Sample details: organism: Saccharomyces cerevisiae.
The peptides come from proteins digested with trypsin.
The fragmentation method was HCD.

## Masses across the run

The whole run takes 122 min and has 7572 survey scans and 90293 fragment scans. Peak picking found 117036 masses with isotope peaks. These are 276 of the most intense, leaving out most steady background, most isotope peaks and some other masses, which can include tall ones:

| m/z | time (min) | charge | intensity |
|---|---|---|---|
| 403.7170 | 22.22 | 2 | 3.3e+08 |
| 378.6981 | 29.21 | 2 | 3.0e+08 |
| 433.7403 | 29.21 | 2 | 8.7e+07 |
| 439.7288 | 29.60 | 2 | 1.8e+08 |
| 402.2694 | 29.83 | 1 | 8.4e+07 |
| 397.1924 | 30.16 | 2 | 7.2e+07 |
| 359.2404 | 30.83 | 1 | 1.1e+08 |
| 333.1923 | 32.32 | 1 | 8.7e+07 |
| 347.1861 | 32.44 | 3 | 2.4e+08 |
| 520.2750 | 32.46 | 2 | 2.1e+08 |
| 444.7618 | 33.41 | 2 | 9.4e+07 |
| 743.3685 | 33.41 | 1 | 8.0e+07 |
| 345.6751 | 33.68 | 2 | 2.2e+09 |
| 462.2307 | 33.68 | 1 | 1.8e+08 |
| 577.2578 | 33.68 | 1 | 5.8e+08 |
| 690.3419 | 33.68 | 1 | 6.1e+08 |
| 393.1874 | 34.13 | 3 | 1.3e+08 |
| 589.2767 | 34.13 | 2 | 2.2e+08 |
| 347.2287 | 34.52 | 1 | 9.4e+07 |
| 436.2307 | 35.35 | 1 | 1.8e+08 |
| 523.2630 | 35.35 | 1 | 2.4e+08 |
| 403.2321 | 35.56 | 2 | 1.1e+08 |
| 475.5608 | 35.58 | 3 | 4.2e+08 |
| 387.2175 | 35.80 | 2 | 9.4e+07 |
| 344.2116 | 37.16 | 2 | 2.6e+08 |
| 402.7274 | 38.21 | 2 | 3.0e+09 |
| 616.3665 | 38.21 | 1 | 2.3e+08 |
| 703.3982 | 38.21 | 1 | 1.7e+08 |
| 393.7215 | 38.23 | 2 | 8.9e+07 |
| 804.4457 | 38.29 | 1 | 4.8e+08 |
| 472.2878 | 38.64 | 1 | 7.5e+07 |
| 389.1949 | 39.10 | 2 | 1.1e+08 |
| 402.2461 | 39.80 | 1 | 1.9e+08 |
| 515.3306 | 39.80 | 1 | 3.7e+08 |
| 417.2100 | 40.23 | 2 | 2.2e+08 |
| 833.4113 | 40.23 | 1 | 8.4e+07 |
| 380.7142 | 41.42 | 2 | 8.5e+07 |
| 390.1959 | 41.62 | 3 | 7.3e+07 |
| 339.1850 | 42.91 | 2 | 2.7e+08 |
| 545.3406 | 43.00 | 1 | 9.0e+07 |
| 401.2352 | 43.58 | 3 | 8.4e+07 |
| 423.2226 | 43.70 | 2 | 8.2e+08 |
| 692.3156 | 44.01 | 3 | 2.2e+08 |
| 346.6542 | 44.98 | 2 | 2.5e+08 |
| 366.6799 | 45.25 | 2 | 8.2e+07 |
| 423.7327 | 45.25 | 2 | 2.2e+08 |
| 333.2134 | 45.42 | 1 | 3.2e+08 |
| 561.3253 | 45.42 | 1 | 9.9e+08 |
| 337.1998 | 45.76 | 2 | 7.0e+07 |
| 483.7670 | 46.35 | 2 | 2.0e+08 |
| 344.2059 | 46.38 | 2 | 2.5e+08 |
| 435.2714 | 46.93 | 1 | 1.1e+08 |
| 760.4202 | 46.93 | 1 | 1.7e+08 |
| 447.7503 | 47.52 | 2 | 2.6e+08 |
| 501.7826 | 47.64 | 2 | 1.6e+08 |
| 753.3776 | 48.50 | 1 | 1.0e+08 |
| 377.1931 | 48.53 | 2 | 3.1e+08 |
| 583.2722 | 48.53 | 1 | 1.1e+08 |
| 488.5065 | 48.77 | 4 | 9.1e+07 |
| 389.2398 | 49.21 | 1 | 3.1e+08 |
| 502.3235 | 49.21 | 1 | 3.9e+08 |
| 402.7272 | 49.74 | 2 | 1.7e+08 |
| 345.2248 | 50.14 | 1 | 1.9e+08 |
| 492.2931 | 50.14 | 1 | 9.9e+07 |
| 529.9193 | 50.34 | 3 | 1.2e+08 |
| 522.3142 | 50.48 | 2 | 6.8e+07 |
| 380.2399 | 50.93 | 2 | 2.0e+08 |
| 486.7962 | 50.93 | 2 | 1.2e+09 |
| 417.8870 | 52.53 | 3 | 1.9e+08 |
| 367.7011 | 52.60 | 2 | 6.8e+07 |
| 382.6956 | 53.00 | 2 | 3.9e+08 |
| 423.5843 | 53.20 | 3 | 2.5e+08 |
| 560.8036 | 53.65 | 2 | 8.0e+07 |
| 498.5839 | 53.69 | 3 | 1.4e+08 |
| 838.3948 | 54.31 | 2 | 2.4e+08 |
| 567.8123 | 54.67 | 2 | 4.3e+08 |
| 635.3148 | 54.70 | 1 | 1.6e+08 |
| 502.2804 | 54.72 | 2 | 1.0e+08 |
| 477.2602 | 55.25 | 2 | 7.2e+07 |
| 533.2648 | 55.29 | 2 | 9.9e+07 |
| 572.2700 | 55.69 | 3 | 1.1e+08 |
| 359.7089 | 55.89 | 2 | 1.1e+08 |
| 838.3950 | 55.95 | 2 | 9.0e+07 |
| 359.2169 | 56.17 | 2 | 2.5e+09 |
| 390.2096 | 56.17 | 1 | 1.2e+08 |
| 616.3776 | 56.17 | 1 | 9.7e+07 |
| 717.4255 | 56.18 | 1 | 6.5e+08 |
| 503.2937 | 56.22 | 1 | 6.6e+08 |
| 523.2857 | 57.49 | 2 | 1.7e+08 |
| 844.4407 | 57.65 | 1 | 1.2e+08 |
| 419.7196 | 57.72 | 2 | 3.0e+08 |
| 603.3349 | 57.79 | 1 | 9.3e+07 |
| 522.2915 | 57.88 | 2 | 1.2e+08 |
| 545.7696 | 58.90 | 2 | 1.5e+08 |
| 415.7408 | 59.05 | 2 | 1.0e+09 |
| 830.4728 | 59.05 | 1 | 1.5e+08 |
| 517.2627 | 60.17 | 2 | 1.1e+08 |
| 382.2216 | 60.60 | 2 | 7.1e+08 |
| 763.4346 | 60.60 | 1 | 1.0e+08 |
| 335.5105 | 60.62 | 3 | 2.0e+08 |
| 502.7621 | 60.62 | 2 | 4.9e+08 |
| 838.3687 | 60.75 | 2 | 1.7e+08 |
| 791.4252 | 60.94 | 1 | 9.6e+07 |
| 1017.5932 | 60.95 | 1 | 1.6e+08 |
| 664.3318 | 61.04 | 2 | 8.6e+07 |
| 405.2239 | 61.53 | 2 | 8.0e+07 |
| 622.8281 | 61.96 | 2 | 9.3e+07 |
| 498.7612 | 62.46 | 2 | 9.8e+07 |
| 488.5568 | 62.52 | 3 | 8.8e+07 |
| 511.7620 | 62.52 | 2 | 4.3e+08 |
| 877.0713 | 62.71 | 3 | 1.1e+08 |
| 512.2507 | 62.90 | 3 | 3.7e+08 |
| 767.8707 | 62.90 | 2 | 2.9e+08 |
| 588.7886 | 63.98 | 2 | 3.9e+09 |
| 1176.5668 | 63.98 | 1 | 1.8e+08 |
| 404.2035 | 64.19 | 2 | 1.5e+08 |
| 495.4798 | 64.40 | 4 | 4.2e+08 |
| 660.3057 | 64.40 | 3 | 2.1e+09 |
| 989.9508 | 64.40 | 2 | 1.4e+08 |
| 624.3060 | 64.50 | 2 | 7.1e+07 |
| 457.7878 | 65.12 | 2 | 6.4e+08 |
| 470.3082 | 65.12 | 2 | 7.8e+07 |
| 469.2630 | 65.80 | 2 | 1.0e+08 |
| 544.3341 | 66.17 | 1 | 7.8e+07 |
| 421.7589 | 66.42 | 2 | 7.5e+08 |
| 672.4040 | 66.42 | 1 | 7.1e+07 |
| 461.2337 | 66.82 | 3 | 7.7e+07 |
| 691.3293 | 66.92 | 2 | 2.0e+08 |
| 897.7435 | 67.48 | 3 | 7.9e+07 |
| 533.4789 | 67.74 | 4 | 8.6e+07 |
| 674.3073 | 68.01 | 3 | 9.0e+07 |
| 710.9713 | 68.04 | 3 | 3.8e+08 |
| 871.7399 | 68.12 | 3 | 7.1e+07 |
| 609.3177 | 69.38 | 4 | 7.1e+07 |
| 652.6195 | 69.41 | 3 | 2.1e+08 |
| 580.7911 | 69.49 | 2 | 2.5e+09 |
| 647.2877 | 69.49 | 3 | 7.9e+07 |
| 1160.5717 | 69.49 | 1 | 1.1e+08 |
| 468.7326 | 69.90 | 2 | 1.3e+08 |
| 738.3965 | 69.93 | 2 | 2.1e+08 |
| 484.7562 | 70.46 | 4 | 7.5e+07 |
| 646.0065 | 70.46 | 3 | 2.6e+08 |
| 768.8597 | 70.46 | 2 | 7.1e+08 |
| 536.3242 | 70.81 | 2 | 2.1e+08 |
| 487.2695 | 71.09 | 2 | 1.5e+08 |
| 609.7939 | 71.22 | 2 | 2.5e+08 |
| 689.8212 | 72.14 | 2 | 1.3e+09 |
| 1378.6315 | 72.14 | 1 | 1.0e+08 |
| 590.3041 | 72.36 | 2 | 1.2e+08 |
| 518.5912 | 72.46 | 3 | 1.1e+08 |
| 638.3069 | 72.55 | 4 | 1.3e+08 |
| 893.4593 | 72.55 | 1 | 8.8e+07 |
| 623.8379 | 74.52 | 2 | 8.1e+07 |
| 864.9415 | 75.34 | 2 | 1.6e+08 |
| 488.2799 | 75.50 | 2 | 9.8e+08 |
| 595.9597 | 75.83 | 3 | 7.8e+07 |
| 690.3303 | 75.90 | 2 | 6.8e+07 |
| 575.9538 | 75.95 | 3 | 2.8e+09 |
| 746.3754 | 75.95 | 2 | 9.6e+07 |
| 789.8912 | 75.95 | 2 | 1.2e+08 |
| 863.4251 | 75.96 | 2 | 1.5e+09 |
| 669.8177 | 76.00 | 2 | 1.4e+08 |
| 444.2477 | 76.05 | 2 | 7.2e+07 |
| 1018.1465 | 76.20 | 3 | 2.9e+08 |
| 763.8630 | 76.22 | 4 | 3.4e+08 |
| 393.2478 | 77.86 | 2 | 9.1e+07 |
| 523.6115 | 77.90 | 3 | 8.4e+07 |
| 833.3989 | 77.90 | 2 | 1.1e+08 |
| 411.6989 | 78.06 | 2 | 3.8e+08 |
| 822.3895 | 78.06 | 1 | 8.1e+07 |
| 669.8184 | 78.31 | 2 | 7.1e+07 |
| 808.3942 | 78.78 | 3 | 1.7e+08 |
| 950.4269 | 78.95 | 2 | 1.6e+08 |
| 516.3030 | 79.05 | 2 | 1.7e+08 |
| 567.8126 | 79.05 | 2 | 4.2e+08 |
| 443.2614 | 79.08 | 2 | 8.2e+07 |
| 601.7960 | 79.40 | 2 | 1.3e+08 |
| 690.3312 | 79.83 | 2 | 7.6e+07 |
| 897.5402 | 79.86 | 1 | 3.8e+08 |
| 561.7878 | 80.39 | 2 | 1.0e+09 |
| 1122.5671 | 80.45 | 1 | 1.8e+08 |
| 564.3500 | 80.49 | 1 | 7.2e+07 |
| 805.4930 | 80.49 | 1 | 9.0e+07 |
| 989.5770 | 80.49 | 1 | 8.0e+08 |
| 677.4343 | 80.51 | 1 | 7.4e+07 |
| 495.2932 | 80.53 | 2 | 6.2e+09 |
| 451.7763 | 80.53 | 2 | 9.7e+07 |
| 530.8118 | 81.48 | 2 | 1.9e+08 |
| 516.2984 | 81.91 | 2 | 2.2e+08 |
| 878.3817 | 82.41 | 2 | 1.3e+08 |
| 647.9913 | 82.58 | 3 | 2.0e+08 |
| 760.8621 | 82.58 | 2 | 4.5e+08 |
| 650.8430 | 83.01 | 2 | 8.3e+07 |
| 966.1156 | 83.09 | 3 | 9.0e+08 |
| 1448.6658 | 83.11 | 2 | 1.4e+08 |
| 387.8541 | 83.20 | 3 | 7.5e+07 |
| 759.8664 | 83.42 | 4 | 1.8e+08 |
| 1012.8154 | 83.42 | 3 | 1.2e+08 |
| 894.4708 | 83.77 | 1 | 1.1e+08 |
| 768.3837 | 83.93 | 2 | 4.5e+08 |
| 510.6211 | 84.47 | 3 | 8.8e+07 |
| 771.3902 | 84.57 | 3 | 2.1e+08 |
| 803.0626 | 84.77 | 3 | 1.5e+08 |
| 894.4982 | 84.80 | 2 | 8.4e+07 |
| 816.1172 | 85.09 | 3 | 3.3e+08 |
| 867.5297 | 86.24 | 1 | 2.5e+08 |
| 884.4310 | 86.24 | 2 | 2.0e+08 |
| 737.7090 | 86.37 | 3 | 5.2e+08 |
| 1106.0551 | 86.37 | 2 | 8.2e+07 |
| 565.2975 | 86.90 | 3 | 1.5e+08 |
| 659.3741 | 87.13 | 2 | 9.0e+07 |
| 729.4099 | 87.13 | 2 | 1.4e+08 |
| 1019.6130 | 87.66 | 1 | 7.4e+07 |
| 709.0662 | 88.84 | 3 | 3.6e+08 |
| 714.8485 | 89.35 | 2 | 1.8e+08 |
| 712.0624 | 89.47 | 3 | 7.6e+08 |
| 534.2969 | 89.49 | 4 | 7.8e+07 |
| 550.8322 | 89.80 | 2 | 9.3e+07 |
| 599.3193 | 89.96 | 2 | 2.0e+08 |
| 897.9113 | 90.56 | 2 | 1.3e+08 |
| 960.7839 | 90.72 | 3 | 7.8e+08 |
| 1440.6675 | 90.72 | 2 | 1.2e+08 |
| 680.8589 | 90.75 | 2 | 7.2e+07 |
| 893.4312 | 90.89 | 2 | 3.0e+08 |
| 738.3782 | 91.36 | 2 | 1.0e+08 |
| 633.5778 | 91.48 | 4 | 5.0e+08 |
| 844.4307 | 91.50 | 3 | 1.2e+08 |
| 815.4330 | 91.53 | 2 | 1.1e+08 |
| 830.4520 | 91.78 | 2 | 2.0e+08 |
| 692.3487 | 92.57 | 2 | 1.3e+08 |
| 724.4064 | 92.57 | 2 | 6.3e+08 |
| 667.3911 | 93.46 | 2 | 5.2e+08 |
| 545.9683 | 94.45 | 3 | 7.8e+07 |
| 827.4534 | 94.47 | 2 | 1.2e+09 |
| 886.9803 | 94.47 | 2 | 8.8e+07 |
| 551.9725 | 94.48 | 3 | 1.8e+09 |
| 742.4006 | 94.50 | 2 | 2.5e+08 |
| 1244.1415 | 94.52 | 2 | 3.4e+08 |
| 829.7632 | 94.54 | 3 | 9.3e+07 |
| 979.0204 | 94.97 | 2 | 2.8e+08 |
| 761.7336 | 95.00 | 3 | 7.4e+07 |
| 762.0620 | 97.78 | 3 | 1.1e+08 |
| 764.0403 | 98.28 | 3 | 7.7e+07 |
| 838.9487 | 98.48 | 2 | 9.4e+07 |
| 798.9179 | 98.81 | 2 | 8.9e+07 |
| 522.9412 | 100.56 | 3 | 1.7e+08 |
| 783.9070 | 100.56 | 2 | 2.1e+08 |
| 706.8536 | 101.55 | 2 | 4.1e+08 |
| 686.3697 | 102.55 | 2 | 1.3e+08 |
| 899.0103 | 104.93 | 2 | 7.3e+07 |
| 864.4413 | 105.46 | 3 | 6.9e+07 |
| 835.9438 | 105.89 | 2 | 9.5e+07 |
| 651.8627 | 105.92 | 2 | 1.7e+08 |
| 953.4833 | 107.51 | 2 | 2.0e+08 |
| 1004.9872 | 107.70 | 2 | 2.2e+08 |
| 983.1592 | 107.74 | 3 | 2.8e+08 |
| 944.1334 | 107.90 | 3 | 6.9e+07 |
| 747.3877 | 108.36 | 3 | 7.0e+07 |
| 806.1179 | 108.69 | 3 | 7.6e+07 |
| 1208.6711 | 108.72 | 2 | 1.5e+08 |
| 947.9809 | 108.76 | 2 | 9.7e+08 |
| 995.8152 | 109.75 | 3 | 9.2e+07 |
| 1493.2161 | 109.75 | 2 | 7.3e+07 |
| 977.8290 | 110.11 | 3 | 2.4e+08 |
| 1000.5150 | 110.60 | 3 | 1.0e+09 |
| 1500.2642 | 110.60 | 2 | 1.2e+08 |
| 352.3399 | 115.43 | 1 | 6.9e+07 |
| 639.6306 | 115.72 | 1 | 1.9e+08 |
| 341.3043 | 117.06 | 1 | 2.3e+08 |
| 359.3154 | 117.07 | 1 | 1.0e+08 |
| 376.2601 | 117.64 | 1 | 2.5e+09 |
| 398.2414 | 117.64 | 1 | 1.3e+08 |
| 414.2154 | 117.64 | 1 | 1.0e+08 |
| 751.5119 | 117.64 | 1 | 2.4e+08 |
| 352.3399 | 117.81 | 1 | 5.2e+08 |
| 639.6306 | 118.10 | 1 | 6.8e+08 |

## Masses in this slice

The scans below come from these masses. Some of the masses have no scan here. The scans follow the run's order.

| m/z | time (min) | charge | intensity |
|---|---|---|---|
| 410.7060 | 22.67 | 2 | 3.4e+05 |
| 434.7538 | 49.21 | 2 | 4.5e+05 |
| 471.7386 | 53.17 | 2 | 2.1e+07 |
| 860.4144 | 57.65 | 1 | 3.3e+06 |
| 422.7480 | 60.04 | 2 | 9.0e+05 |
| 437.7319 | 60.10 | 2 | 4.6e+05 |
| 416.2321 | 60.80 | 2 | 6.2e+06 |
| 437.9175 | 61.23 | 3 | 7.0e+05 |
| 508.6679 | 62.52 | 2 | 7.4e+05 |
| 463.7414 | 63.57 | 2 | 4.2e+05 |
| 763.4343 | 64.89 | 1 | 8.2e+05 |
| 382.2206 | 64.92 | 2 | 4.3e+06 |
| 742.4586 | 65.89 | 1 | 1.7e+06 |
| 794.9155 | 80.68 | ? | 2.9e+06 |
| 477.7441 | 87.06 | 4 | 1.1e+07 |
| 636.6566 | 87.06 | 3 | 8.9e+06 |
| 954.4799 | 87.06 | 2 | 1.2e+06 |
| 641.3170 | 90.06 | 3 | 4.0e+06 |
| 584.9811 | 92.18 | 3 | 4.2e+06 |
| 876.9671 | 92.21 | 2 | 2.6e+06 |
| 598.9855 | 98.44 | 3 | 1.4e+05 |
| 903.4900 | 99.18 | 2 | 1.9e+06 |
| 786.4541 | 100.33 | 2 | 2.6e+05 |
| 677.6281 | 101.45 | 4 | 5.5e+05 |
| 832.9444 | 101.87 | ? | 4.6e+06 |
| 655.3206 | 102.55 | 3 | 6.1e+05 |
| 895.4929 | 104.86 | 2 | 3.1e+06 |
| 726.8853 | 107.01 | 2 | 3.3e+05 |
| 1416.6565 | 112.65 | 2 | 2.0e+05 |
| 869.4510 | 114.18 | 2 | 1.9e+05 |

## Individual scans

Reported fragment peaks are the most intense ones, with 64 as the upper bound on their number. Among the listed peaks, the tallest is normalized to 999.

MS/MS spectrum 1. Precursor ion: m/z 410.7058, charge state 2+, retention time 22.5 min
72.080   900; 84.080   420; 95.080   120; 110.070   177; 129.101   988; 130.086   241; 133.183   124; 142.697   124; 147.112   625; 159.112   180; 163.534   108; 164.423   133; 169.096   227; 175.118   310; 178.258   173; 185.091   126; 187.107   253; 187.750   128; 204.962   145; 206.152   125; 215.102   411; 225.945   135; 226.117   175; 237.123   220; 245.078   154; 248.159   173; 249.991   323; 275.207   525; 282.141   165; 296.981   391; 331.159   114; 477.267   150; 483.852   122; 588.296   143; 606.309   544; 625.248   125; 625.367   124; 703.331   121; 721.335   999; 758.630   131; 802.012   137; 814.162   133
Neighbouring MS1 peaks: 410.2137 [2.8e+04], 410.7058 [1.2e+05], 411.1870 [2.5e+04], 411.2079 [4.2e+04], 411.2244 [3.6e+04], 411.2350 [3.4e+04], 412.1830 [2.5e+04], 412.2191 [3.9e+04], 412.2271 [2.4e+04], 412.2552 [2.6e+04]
Fragment assignments:
- y1, 147.112
- y2, 275.207
- y4, 477.267
- y5, 606.309
- y6, 721.335
- b2, 215.102
- y1-H2O, 129.101
- y1-NH3, 130.086
- y5-H2O, 588.296
- y6-H2O, 703.331
- a2, 187.107
- int. DE, 245.078
- int. SDK, 331.159
- immonium V, 72.080
- immonium K-NH3, 84.080
Sequence: VDESDKK (very strong)

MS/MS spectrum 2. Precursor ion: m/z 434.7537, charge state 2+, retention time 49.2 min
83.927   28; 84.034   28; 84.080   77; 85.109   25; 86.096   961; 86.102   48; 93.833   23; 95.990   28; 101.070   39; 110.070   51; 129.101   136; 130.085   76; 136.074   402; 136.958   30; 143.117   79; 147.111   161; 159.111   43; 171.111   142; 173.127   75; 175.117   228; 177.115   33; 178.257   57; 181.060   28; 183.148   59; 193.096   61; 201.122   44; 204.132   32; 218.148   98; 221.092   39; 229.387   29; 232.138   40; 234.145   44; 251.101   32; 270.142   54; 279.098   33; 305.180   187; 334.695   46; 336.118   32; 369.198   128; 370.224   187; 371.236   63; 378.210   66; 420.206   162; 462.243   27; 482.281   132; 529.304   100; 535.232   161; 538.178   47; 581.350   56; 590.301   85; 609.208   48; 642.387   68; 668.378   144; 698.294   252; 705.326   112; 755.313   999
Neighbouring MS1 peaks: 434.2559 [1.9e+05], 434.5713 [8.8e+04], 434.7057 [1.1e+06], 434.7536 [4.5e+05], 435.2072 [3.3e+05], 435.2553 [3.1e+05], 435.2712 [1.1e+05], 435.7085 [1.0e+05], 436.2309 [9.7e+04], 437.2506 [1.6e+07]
Fragment assignments:
- y1, 175.117
- y2, 232.138
- y3, 369.198
- y4, 482.281
- y5, 581.350
- y6, 668.378
- y6²⁺, 334.695
- y7²⁺, 378.210
- b2, 201.122
- b3-H2O, 270.142
- a2, 173.127
- immonium L/I, 86.096
- immonium H, 110.070
Sequence: LSSVLHGR (very strong)

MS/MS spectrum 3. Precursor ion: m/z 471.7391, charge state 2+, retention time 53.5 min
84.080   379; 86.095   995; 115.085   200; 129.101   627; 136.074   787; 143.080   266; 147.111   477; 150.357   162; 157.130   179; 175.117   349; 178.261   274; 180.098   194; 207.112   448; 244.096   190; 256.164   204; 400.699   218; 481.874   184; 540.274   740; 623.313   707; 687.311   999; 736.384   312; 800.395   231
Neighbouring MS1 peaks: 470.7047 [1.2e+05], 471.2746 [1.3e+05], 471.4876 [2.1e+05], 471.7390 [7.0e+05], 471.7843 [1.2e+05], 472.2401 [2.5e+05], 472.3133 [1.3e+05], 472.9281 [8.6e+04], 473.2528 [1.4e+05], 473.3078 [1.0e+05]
Fragment assignments:
- y1, 175.117
- y4, 540.274
- y5, 687.311
- y6, 800.395
- y6²⁺, 400.699
- b2, 143.080
- b3, 256.164
- y5-CH4SO, 623.313
- a2, 115.085
- immonium L/I, 86.095
- immonium Y, 136.074
Sequence: AAIM[Oxidation]TYTR (very strong)

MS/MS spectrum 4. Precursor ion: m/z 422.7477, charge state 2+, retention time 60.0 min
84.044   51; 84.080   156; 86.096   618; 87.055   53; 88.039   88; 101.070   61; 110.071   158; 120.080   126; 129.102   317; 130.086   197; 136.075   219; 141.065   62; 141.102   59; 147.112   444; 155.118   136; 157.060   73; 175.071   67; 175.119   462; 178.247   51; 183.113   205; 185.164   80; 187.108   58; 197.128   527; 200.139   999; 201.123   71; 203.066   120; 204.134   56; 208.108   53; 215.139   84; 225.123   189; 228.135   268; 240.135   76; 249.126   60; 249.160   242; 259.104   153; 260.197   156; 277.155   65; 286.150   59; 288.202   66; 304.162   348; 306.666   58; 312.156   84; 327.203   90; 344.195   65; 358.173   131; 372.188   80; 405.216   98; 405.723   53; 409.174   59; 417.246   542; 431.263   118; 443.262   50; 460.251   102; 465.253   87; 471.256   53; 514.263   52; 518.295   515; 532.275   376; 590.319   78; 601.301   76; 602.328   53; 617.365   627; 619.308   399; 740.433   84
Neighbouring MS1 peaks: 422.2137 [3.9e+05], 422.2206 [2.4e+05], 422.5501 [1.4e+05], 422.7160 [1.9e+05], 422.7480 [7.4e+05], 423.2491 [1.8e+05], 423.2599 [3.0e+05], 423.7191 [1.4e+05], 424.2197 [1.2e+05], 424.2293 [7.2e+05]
Fragment assignments:
- y1, 147.112
- y2, 260.197
- y4, 431.263
- y5, 518.295
- y6, 617.365
- b2, 228.135
- b3, 327.203
- b5, 471.256
- y1-H2O, 129.102
- y1-NH3, 130.086
- a1, 87.055
- a2, 200.139
- a5, 443.262
- int. SGN, 259.104
- int. VSGN, 358.173
- int. SGNI, 372.188
- immonium K-NH3, 84.080
- immonium L/I, 86.096
Sequence: NLVSGNIK (very strong)

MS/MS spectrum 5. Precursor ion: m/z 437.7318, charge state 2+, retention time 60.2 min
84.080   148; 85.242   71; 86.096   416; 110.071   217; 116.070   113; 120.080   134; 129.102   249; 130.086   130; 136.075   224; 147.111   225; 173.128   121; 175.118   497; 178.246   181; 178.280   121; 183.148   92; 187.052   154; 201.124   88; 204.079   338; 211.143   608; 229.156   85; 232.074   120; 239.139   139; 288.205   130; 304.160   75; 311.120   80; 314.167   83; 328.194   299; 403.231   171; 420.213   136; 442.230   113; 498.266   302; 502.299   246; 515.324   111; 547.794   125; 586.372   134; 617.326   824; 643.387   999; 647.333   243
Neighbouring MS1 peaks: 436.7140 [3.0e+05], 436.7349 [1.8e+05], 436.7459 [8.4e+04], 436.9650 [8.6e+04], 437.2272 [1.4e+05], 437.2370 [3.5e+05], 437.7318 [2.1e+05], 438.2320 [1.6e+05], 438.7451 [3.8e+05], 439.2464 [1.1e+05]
Fragment assignments:
- y1, 175.118
- y2, 288.205
- y4, 515.324
- y5, 586.372
- y6, 643.387
- b2, 232.074
- a2, 204.079
- immonium L/I, 86.096
Sequence: GC[+71.0371]GANILR (strong)

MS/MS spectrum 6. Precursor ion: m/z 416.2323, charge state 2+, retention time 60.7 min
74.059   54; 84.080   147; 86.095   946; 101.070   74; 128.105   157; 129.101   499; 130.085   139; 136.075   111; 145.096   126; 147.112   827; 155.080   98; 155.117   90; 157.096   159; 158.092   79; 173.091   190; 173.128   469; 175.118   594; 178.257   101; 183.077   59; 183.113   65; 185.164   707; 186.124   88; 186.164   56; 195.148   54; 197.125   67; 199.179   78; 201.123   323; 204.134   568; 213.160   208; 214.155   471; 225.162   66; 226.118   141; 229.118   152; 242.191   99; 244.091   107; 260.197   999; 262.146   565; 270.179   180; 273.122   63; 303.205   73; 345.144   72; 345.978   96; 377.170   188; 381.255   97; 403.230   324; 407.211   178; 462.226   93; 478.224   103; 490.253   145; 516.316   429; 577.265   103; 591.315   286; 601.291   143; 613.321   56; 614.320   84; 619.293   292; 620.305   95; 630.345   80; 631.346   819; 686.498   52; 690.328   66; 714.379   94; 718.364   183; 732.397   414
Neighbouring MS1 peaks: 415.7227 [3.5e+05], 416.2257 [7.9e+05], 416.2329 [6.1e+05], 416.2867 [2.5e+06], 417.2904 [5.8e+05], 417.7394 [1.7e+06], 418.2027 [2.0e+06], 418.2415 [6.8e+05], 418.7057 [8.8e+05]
Fragment assignments: none made
Sequence: none found

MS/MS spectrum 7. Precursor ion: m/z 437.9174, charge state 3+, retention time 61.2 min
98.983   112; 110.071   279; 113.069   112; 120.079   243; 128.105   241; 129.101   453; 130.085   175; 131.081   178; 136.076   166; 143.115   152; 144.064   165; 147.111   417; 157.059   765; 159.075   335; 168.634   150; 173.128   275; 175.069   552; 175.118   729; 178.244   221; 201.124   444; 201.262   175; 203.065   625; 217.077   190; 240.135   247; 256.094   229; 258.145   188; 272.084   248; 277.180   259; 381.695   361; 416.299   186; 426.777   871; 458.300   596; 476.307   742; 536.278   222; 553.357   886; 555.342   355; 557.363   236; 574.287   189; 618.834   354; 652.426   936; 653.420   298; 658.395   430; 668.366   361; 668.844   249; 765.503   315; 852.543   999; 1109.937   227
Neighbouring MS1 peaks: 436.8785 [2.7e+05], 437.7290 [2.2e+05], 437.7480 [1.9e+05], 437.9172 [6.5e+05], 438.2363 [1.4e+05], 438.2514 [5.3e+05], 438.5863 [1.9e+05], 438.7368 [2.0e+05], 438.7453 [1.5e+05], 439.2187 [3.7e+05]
Fragment assignments:
- y1, 175.118
- y3, 416.299
- y4, 553.357
- y4²⁺, 277.180
- y5, 652.426
- y6, 765.503
- y7, 852.543
- y7²⁺, 426.777
- y8²⁺, 476.307
- y10²⁺, 555.342
- b2, 203.065
- b3-H2O, 272.084
- a2, 175.069
- int. SA-CO, 131.081
- int. SA, 159.075
- int. SI-CO, 173.128
- int. SI, 201.124
- int. SAV-H2O, 240.135
- int. SAV, 258.145
- immonium H, 110.071
Sequence: SDSAVSIVHLKR (very strong)

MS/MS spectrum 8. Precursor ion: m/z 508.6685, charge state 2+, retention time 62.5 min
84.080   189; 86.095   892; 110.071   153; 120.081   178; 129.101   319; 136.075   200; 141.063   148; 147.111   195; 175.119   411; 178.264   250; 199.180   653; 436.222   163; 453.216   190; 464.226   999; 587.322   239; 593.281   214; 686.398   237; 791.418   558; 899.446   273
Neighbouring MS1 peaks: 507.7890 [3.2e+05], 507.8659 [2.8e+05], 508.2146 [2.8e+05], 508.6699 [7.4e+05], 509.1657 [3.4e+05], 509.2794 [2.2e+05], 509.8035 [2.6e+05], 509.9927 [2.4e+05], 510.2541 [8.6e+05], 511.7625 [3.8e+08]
Fragment assignments: none made
Sequence: unknown

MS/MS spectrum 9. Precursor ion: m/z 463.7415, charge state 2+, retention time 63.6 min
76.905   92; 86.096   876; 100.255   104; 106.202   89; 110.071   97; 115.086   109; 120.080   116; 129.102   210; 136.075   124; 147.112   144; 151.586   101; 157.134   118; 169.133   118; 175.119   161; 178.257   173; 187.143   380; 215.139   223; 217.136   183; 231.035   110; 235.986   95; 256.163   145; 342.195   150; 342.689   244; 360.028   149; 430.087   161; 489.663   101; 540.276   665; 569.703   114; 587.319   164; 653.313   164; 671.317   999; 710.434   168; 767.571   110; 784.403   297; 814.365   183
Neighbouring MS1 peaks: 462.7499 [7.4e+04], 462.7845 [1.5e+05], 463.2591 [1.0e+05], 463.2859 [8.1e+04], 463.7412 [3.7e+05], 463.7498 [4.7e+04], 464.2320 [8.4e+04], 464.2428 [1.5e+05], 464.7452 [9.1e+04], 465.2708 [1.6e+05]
Against scan 3, this peptide measures about 16.00 Da lighter. The peaks in common include scan 3's b3, y1 and y4. Moved by the same mass: that scan's y5 to 671.317, y6 to 784.403.
Fragment assignments:
- y1, 175.119
- y4, 540.276
- y5, 671.317
- y6, 784.403
- b3, 256.163
- y5-H2O, 653.313
- a2, 115.086
- immonium L/I, 86.096
- immonium Y, 136.075
Sequence: AAIMTYTR (strong)

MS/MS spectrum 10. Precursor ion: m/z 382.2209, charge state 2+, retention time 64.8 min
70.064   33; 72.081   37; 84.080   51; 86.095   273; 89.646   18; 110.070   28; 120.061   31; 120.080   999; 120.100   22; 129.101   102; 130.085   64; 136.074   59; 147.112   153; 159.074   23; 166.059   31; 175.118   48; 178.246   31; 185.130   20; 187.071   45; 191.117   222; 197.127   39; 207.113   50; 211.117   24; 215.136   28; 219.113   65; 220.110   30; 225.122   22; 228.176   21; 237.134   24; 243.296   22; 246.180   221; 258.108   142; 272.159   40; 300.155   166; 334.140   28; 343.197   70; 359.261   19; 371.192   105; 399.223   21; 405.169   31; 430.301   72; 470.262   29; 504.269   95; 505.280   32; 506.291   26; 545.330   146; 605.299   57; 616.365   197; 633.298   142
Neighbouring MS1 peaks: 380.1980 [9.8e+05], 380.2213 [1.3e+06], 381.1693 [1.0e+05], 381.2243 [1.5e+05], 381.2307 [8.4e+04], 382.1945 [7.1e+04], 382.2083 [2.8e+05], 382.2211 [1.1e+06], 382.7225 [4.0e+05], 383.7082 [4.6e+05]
Fragment assignments:
- y1, 147.112
- y2, 246.180
- y3, 359.261
- y4, 430.301
- y5, 545.330
- y6, 616.365
- b2, 219.113
- b3, 334.140
- b4, 405.169
- y1-H2O, 129.101
- y1-NH3, 130.085
- a2, 191.117
- int. AD-CO, 159.074
- int. AD, 187.071
- int. ADA, 258.108
- int. DAI, 300.155
- int. ADAI, 371.192
- int. DAIV, 399.223
- immonium V, 72.081
- immonium K-NH3, 84.080
- immonium L/I, 86.095
- immonium F, 120.080
Sequence: FADAIVK (very strong)

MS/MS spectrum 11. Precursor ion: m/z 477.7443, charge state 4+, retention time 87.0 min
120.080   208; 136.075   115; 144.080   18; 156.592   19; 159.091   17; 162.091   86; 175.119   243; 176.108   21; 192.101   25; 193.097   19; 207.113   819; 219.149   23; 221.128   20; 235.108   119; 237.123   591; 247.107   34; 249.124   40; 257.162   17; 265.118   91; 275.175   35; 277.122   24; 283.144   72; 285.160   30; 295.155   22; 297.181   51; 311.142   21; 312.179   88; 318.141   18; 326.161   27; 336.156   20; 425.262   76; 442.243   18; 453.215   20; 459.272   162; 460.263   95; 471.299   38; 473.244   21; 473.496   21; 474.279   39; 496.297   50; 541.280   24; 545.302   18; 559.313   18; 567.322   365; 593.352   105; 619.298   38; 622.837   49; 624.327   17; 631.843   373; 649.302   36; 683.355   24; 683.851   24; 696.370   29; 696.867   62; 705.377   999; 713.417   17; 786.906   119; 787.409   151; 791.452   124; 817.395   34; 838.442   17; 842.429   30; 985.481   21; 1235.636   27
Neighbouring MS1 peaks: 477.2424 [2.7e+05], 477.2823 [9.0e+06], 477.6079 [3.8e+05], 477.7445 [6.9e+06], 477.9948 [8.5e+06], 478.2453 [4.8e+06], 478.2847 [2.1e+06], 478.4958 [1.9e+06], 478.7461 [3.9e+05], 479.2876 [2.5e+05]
Fragment assignments:
- y1, 175.119
- y2, 312.179
- y2²⁺, 156.592
- y3, 425.262
- y4, 496.297
- y5, 593.352
- y5²⁺, 297.181
- y7, 791.452
- y8²⁺, 474.279
- y9²⁺, 567.322
- y10²⁺, 631.843
- y11²⁺, 705.377
- y12²⁺, 786.906
- b2, 235.108
- b3, 336.156
- y2-NH3, 295.155
- y10-H2O²⁺, 622.837
- y11-H2O²⁺, 696.370
- y11-NH3²⁺, 696.867
- b3-H2O, 318.141
- b10-H2O²⁺, 649.302
- a2, 207.113
- precursor-H2O⁴⁺, 473.244
- precursor-NH3⁴⁺, 473.496
- int. FT-CO, 221.128
- int. TY-CO, 237.123
- int. TY-H2O, 247.107
- int. FT, 249.124
- int. TY, 265.118
- int. FEWR, 619.298
- immonium F, 120.080
- immonium Y, 136.075
- immonium W, 159.091
- y12²⁺+i, 787.409
Sequence: SFTYFEWRPTPAIHR (very strong)

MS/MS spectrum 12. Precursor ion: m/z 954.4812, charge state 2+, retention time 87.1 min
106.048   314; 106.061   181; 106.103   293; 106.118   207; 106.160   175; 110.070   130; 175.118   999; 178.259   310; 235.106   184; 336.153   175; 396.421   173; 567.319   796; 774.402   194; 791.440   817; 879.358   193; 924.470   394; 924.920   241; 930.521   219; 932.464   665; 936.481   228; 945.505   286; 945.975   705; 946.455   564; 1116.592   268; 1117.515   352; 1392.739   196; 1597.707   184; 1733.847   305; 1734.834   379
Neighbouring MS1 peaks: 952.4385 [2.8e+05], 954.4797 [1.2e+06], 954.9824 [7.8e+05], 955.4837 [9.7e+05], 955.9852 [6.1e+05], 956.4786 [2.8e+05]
The same neutral mass as scan 11, at another charge and at about the same time. Recurring here: that scan's b2, b3, y1, y7 and y9²⁺.
Fragment assignments:
- y1, 175.118
- y7, 791.440
- y9²⁺, 567.319
- b2, 235.106
- b3, 336.153
- b8, 1117.515
- b14, 1733.847
- y8-NH3, 930.521
- y9-NH3, 1116.592
- y11-NH3, 1392.739
- precursor-NH3²⁺, 945.975
- immonium H, 110.070
Sequence: SFTYFEWRPTPAIHR (strong)

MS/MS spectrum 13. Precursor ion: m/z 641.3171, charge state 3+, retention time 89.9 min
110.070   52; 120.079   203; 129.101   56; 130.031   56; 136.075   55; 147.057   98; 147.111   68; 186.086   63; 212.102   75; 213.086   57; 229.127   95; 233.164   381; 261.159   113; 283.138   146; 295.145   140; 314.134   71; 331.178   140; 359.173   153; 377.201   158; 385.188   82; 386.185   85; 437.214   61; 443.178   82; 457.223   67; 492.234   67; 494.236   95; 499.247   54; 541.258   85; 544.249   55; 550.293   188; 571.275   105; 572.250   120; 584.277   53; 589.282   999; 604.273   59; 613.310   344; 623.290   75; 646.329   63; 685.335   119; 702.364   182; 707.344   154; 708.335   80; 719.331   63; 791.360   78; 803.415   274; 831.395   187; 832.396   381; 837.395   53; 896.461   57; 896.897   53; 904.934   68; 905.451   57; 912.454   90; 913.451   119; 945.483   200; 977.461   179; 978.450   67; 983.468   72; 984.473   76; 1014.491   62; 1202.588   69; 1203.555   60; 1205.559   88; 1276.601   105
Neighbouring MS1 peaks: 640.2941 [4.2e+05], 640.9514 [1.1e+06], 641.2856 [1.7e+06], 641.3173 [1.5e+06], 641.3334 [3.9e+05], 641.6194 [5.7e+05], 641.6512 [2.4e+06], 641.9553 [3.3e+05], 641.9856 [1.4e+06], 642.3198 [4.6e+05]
Fragment assignments:
- y1, 147.111
- y3, 377.201
- y4, 492.234
- y5, 589.282
- y5²⁺, 295.145
- y6, 702.364
- y7, 803.415
- y8, 977.461
- y10, 1205.559
- y11, 1276.601
- y12²⁺, 707.344
- y14²⁺, 831.395
- y15²⁺, 904.934
- b2, 261.159
- b5, 646.329
- b7, 832.396
- b8, 945.483
- y1-H2O, 129.101
- y5-H2O, 571.275
- y5-NH3, 572.250
- y6-NH3, 685.335
- a2, 233.164
- int. PD, 213.086
- int. PDT, 314.134
- int. HADI, 437.214
- int. PDTE, 443.178
- immonium H, 110.070
- immonium F, 120.079
Sequence: LFTFHADIC[+71.0371]TLPDTEK (strong)

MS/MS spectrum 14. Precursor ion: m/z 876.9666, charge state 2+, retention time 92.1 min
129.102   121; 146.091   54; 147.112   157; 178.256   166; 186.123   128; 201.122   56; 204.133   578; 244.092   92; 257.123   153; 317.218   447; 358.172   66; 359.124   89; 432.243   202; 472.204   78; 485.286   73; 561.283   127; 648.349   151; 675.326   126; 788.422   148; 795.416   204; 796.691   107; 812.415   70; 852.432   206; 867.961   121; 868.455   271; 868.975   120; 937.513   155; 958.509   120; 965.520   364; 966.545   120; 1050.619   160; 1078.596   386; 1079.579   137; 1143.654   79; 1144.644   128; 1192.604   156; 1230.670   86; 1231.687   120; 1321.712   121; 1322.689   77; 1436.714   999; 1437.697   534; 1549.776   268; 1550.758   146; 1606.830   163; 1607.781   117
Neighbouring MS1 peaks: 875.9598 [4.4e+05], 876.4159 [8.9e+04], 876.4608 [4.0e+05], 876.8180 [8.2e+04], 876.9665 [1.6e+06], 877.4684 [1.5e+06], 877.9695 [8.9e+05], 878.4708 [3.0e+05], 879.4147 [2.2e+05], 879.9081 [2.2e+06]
Fragment assignments:
- y1, 147.112
- y2, 204.133
- y3, 317.218
- y4, 432.243
- y5, 561.283
- y6, 675.326
- y7, 788.422
- y9, 958.509
- b4, 485.286
- b5, 648.349
- b6, 795.416
- b7, 852.432
- b8, 965.520
- b9, 1078.596
- b11, 1321.712
- b12, 1436.714
- b13, 1549.776
- b14, 1606.830
- y1-H2O, 129.102
- y2-H2O, 186.123
- precursor-H2O²⁺, 867.961
- precursor-NH3²⁺, 868.455
- int. VT, 201.122
- int. NE, 244.092
- int. LNED, 472.204
Sequence: RVTQYFGLLNEDLGK (very strong)

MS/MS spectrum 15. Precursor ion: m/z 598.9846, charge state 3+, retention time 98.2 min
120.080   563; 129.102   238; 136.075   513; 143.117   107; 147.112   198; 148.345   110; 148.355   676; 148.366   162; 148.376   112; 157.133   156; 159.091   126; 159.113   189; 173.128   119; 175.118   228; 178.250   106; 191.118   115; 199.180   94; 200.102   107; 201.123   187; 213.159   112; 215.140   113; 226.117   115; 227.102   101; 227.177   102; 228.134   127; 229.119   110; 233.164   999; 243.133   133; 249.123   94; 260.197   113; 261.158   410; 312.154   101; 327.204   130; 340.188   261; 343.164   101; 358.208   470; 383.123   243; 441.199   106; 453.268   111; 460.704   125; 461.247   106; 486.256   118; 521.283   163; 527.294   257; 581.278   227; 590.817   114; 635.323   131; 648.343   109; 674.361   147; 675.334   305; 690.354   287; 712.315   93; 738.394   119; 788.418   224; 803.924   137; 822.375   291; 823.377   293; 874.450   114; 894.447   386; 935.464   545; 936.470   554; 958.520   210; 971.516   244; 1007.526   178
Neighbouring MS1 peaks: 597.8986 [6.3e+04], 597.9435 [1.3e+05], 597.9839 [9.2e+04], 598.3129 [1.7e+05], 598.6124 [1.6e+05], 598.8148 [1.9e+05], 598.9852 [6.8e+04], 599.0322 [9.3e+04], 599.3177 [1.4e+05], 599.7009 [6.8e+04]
Relative to scan 14, the neutral mass is about 42.01 Da heavier. The peaks in common include that scan's y1, y6, y7 and y9. Shifted by that mass: scan 14's b4 to 527.294, b5 to 690.354, b7 to 894.447, b8 to 1007.526.
Fragment assignments:
- y1, 147.112
- y3²⁺, 159.113
- y6, 675.334
- y7, 788.418
- y9, 958.520
- b4, 527.294
- b5, 690.354
- b7, 894.447
- b8, 1007.526
- y1-H2O, 129.102
- b3-H2O²⁺, 191.118
- immonium F, 120.080
- immonium Y, 136.075
Sequence: [Acetyl]-RVTQYFGLLNEDLGK (moderate)

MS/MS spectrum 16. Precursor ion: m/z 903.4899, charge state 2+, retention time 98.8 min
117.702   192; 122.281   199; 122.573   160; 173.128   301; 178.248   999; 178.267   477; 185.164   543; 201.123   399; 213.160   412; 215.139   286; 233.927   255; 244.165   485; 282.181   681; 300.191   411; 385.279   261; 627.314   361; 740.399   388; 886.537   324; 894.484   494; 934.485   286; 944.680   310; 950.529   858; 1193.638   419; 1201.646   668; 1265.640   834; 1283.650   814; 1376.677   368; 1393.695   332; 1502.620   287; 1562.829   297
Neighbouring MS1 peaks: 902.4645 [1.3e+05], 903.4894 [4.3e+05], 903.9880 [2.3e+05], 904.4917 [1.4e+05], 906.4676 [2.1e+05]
Fragment assignments:
- y5, 627.314
- y6, 740.399
- y8, 950.529
- y11, 1265.640
- y12, 1393.695
- b2, 213.160
- b3, 300.191
- y8-CH4SO, 886.537
- y11-CH4SO, 1201.646
- y12-NH3, 1376.677
- b3-H2O, 282.181
- a2, 185.164
- precursor-H2O²⁺, 894.484
- int. IS-CO, 173.128
- int. IS, 201.123
Sequence: VISIQGEEPLIM[Oxidation]GLYK (strong)

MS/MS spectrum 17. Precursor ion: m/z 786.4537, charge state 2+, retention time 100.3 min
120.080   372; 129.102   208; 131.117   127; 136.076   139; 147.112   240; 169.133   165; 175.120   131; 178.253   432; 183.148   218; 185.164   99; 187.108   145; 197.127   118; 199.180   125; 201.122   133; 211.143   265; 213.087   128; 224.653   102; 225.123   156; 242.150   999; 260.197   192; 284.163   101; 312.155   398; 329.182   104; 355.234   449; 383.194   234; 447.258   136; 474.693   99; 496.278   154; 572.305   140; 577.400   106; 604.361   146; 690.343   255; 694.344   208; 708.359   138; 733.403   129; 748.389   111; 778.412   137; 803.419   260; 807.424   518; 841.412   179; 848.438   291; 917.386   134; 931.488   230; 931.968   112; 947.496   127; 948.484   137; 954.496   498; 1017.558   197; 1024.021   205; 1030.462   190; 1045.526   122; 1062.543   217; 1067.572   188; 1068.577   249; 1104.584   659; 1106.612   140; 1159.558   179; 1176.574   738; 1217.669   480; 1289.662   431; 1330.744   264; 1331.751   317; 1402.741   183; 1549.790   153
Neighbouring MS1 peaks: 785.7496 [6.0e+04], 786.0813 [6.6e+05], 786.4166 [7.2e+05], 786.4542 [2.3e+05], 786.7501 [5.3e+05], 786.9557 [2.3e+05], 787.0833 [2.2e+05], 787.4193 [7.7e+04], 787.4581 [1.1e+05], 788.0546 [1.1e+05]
Fragment assignments:
- y1, 147.112
- y4, 447.258
- y6, 690.343
- y7, 803.419
- y9, 1017.558
- y10, 1104.584
- y11, 1217.669
- y12, 1330.744
- b2, 242.150
- b3, 355.234
- y1-H2O, 129.102
- b2-NH3, 225.123
- y12+i, 1331.751
Sequence: IQILSTLINESNVK (very strong)

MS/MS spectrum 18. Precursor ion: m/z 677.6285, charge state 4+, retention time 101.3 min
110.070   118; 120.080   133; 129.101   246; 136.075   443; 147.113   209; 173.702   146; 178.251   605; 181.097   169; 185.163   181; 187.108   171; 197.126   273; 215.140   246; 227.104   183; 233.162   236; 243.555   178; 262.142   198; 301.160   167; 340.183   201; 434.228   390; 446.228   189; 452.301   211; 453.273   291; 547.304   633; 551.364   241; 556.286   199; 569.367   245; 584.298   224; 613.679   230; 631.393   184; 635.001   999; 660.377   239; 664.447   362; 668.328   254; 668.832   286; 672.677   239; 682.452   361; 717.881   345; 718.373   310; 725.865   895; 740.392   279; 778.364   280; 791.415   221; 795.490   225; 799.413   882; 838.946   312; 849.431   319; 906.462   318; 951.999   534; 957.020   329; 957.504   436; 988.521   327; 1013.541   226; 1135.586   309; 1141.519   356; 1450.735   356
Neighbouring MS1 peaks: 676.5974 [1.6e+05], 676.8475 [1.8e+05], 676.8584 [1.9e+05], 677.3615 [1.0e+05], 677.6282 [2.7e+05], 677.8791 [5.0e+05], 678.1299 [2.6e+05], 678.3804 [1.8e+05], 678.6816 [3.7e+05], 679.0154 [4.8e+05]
Fragment assignments:
- y1, 147.113
- y2, 262.142
- y4, 434.228
- y5, 547.304
- y9, 988.521
- y10, 1135.586
- y13²⁺, 717.881
- y14²⁺, 799.413
- y16²⁺, 906.462
- y18²⁺, 1013.541
- b5, 569.367
- b6, 682.452
- y1-H2O, 129.101
- b3-NH3, 340.183
- b4-NH3, 453.273
- b5-H2O, 551.364
- b6-H2O, 664.447
- immonium F, 120.080
- immonium Y, 136.075
Sequence: EKVIVILTDVYGNKFN[Deamidated]NVLLTADK (weak); or EKVIVILTDVYGNKFNN[Deamidated]VLLTADK (very weak)
Too few site-determining ions to place the modification firmly.

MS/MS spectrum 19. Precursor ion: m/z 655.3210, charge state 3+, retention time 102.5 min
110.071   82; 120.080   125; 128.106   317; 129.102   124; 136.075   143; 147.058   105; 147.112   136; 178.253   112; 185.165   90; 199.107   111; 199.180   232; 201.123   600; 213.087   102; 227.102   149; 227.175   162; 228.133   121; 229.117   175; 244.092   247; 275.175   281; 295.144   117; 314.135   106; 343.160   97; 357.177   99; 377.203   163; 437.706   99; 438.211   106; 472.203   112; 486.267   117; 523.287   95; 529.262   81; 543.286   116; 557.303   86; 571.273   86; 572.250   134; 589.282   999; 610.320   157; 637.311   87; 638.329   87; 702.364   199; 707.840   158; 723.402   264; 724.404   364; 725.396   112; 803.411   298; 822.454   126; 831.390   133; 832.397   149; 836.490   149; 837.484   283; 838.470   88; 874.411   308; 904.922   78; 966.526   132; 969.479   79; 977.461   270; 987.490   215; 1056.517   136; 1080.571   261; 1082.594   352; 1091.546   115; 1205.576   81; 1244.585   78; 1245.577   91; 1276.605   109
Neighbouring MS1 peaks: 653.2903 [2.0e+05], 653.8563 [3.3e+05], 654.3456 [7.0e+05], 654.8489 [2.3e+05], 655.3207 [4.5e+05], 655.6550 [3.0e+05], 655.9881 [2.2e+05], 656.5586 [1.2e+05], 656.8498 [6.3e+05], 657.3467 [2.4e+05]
Fragment assignments:
- y1, 147.112
- y3, 377.203
- y5, 589.282
- y5²⁺, 295.144
- y6, 702.364
- y7, 803.411
- y8, 977.461
- y10, 1205.576
- y11, 1276.605
- y14²⁺, 831.390
- y15²⁺, 904.922
- b7, 874.411
- b7²⁺, 437.706
- b8, 987.490
- y1-H2O, 129.102
- y5-H2O, 571.273
- y5-NH3, 572.250
- b8-H2O, 969.479
- b10-H2O, 1244.585
- a1, 128.106
- a2, 275.175
- int. PDT, 314.135
- immonium H, 110.071
- immonium F, 120.080
- b7²⁺+i, 438.211
Sequence: [+42.0106]-LFTFHADIC[+71.0371]TLPDTEK (very weak)

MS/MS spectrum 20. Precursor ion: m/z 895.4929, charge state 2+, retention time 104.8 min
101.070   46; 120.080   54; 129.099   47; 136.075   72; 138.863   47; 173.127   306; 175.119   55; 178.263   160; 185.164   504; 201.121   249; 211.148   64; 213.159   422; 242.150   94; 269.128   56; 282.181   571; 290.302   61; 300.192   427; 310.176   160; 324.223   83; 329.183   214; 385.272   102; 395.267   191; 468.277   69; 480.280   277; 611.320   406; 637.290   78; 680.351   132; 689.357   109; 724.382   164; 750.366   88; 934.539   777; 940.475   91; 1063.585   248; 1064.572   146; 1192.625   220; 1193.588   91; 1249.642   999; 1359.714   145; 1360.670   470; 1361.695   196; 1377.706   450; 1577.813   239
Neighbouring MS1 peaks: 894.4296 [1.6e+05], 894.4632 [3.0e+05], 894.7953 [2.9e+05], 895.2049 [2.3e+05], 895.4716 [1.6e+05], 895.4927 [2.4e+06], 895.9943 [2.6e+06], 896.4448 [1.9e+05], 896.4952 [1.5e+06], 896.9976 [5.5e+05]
Compared with scan 16, this peptide measures about 15.99 Da lighter. Recurring here: scan 16's b2 and b3. Shifted by that mass: that scan's y5 to 611.320, y8 to 934.539, y11 to 1249.642, y12 to 1377.706.
Fragment assignments:
- y2, 310.176
- y4, 480.280
- y5, 611.320
- y8, 934.539
- y9, 1063.585
- y10, 1192.625
- y11, 1249.642
- y12, 1377.706
- y12²⁺, 689.357
- y14, 1577.813
- b2, 213.159
- b3, 300.192
- y12-NH3, 1360.670
- y12-H2O²⁺, 680.351
- b3-H2O, 282.181
- b4-H2O, 395.267
- a2, 185.164
- int. IS-CO, 173.127
- int. IS, 201.121
- int. IQ, 242.150
- int. SIQ, 329.183
- immonium Q, 101.070
- immonium Y, 136.075
Sequence: VISIQGEEPLIMGLYK (very strong)

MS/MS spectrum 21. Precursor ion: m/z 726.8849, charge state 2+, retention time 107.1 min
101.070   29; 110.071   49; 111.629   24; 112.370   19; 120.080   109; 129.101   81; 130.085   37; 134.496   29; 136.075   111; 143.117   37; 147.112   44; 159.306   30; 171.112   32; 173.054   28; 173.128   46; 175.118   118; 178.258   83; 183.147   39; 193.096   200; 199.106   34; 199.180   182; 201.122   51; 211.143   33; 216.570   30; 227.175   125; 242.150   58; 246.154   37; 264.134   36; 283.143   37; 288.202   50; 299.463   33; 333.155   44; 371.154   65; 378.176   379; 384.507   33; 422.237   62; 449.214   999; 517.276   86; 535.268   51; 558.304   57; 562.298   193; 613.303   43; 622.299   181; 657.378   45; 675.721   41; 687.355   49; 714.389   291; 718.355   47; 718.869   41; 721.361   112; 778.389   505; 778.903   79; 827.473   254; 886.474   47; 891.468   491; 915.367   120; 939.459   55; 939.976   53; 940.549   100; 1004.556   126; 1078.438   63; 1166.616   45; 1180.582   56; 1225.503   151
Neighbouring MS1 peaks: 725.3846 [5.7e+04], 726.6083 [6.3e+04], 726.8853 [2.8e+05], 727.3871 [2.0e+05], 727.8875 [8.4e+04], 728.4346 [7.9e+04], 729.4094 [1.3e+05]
Fragment assignments: none made
Sequence: unidentified

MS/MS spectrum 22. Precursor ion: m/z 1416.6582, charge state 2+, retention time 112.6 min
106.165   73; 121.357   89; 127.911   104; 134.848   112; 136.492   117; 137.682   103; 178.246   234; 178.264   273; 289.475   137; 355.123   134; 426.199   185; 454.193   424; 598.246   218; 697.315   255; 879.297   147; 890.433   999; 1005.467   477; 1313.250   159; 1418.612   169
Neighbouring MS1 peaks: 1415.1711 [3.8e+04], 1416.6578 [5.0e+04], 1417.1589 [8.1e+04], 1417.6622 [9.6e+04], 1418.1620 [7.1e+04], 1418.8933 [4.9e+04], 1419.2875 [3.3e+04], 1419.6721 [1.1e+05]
Fragment assignments:
- y7, 890.433
- y8, 1005.467
- b3, 355.123
- b4, 454.193
- b6, 598.246
- b7, 697.315
- a4, 426.199
Sequence: [Gln->pyro-Glu]-QENVSGVYLSQFESYIDPEINDFR (strong)

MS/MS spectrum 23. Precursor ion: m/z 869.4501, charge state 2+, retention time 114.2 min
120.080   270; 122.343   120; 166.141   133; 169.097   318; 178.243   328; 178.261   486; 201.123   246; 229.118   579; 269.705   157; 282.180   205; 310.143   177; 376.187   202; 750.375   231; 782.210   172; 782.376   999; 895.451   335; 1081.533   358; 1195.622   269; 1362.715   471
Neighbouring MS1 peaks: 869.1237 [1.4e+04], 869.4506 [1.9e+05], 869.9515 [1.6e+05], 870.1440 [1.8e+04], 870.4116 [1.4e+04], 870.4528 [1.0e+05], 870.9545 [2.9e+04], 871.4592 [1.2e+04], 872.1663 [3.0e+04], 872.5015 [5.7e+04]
Fragment assignments:
- y2, 310.143
- y6, 782.376
- y7, 895.451
- y8, 1081.533
- y11, 1362.715
- b2, 229.118
- b3, 376.187
- a2, 201.123
- int. PA, 169.097
- int. PAL, 282.180
- immonium F, 120.080
Sequence: DLFPALWIPDLFM[Dioxidation]K (weak)

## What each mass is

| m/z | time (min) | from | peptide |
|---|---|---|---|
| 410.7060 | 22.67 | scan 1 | VDESDKK |
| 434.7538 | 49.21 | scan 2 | LSSVLHGR |
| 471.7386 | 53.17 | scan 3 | AAIM[Oxidation]TYTR |
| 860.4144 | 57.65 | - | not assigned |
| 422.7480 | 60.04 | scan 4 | NLVSGNIK |
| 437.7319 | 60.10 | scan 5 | GC[+71.0371]GANILR |
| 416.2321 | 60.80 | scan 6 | not assigned |
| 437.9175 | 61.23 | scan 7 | SDSAVSIVHLKR |
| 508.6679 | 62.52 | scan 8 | not assigned |
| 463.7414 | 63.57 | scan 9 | AAIMTYTR |
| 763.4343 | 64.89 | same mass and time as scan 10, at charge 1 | FADAIVK |
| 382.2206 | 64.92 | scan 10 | FADAIVK |
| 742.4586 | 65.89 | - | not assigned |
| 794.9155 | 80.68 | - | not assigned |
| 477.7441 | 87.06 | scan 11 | SFTYFEWRPTPAIHR |
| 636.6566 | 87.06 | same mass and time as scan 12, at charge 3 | SFTYFEWRPTPAIHR |
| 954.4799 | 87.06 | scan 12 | SFTYFEWRPTPAIHR |
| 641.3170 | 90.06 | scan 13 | LFTFHADIC[+71.0371]TLPDTEK |
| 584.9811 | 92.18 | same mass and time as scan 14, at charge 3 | RVTQYFGLLNEDLGK |
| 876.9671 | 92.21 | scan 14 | RVTQYFGLLNEDLGK |
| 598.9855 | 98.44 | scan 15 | [Acetyl]-RVTQYFGLLNEDLGK (uncertain) |
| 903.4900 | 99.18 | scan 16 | VISIQGEEPLIM[Oxidation]GLYK |
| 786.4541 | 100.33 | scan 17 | IQILSTLINESNVK |
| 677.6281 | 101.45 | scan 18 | EKVIVILTDVYGNKFN[Deamidated]NVLLTADK (site uncertain) |
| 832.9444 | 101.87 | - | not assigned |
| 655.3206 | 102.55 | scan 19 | [+42.0106]-LFTFHADIC[+71.0371]TLPDTEK (only a guess) |
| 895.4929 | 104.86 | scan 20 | VISIQGEEPLIMGLYK |
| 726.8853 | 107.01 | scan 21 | not assigned |
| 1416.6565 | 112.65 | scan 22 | [Gln->pyro-Glu]-QENVSGVYLSQFESYIDPEINDFR |
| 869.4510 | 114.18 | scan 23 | DLFPALWIPDLFM[Dioxidation]K (only a guess) |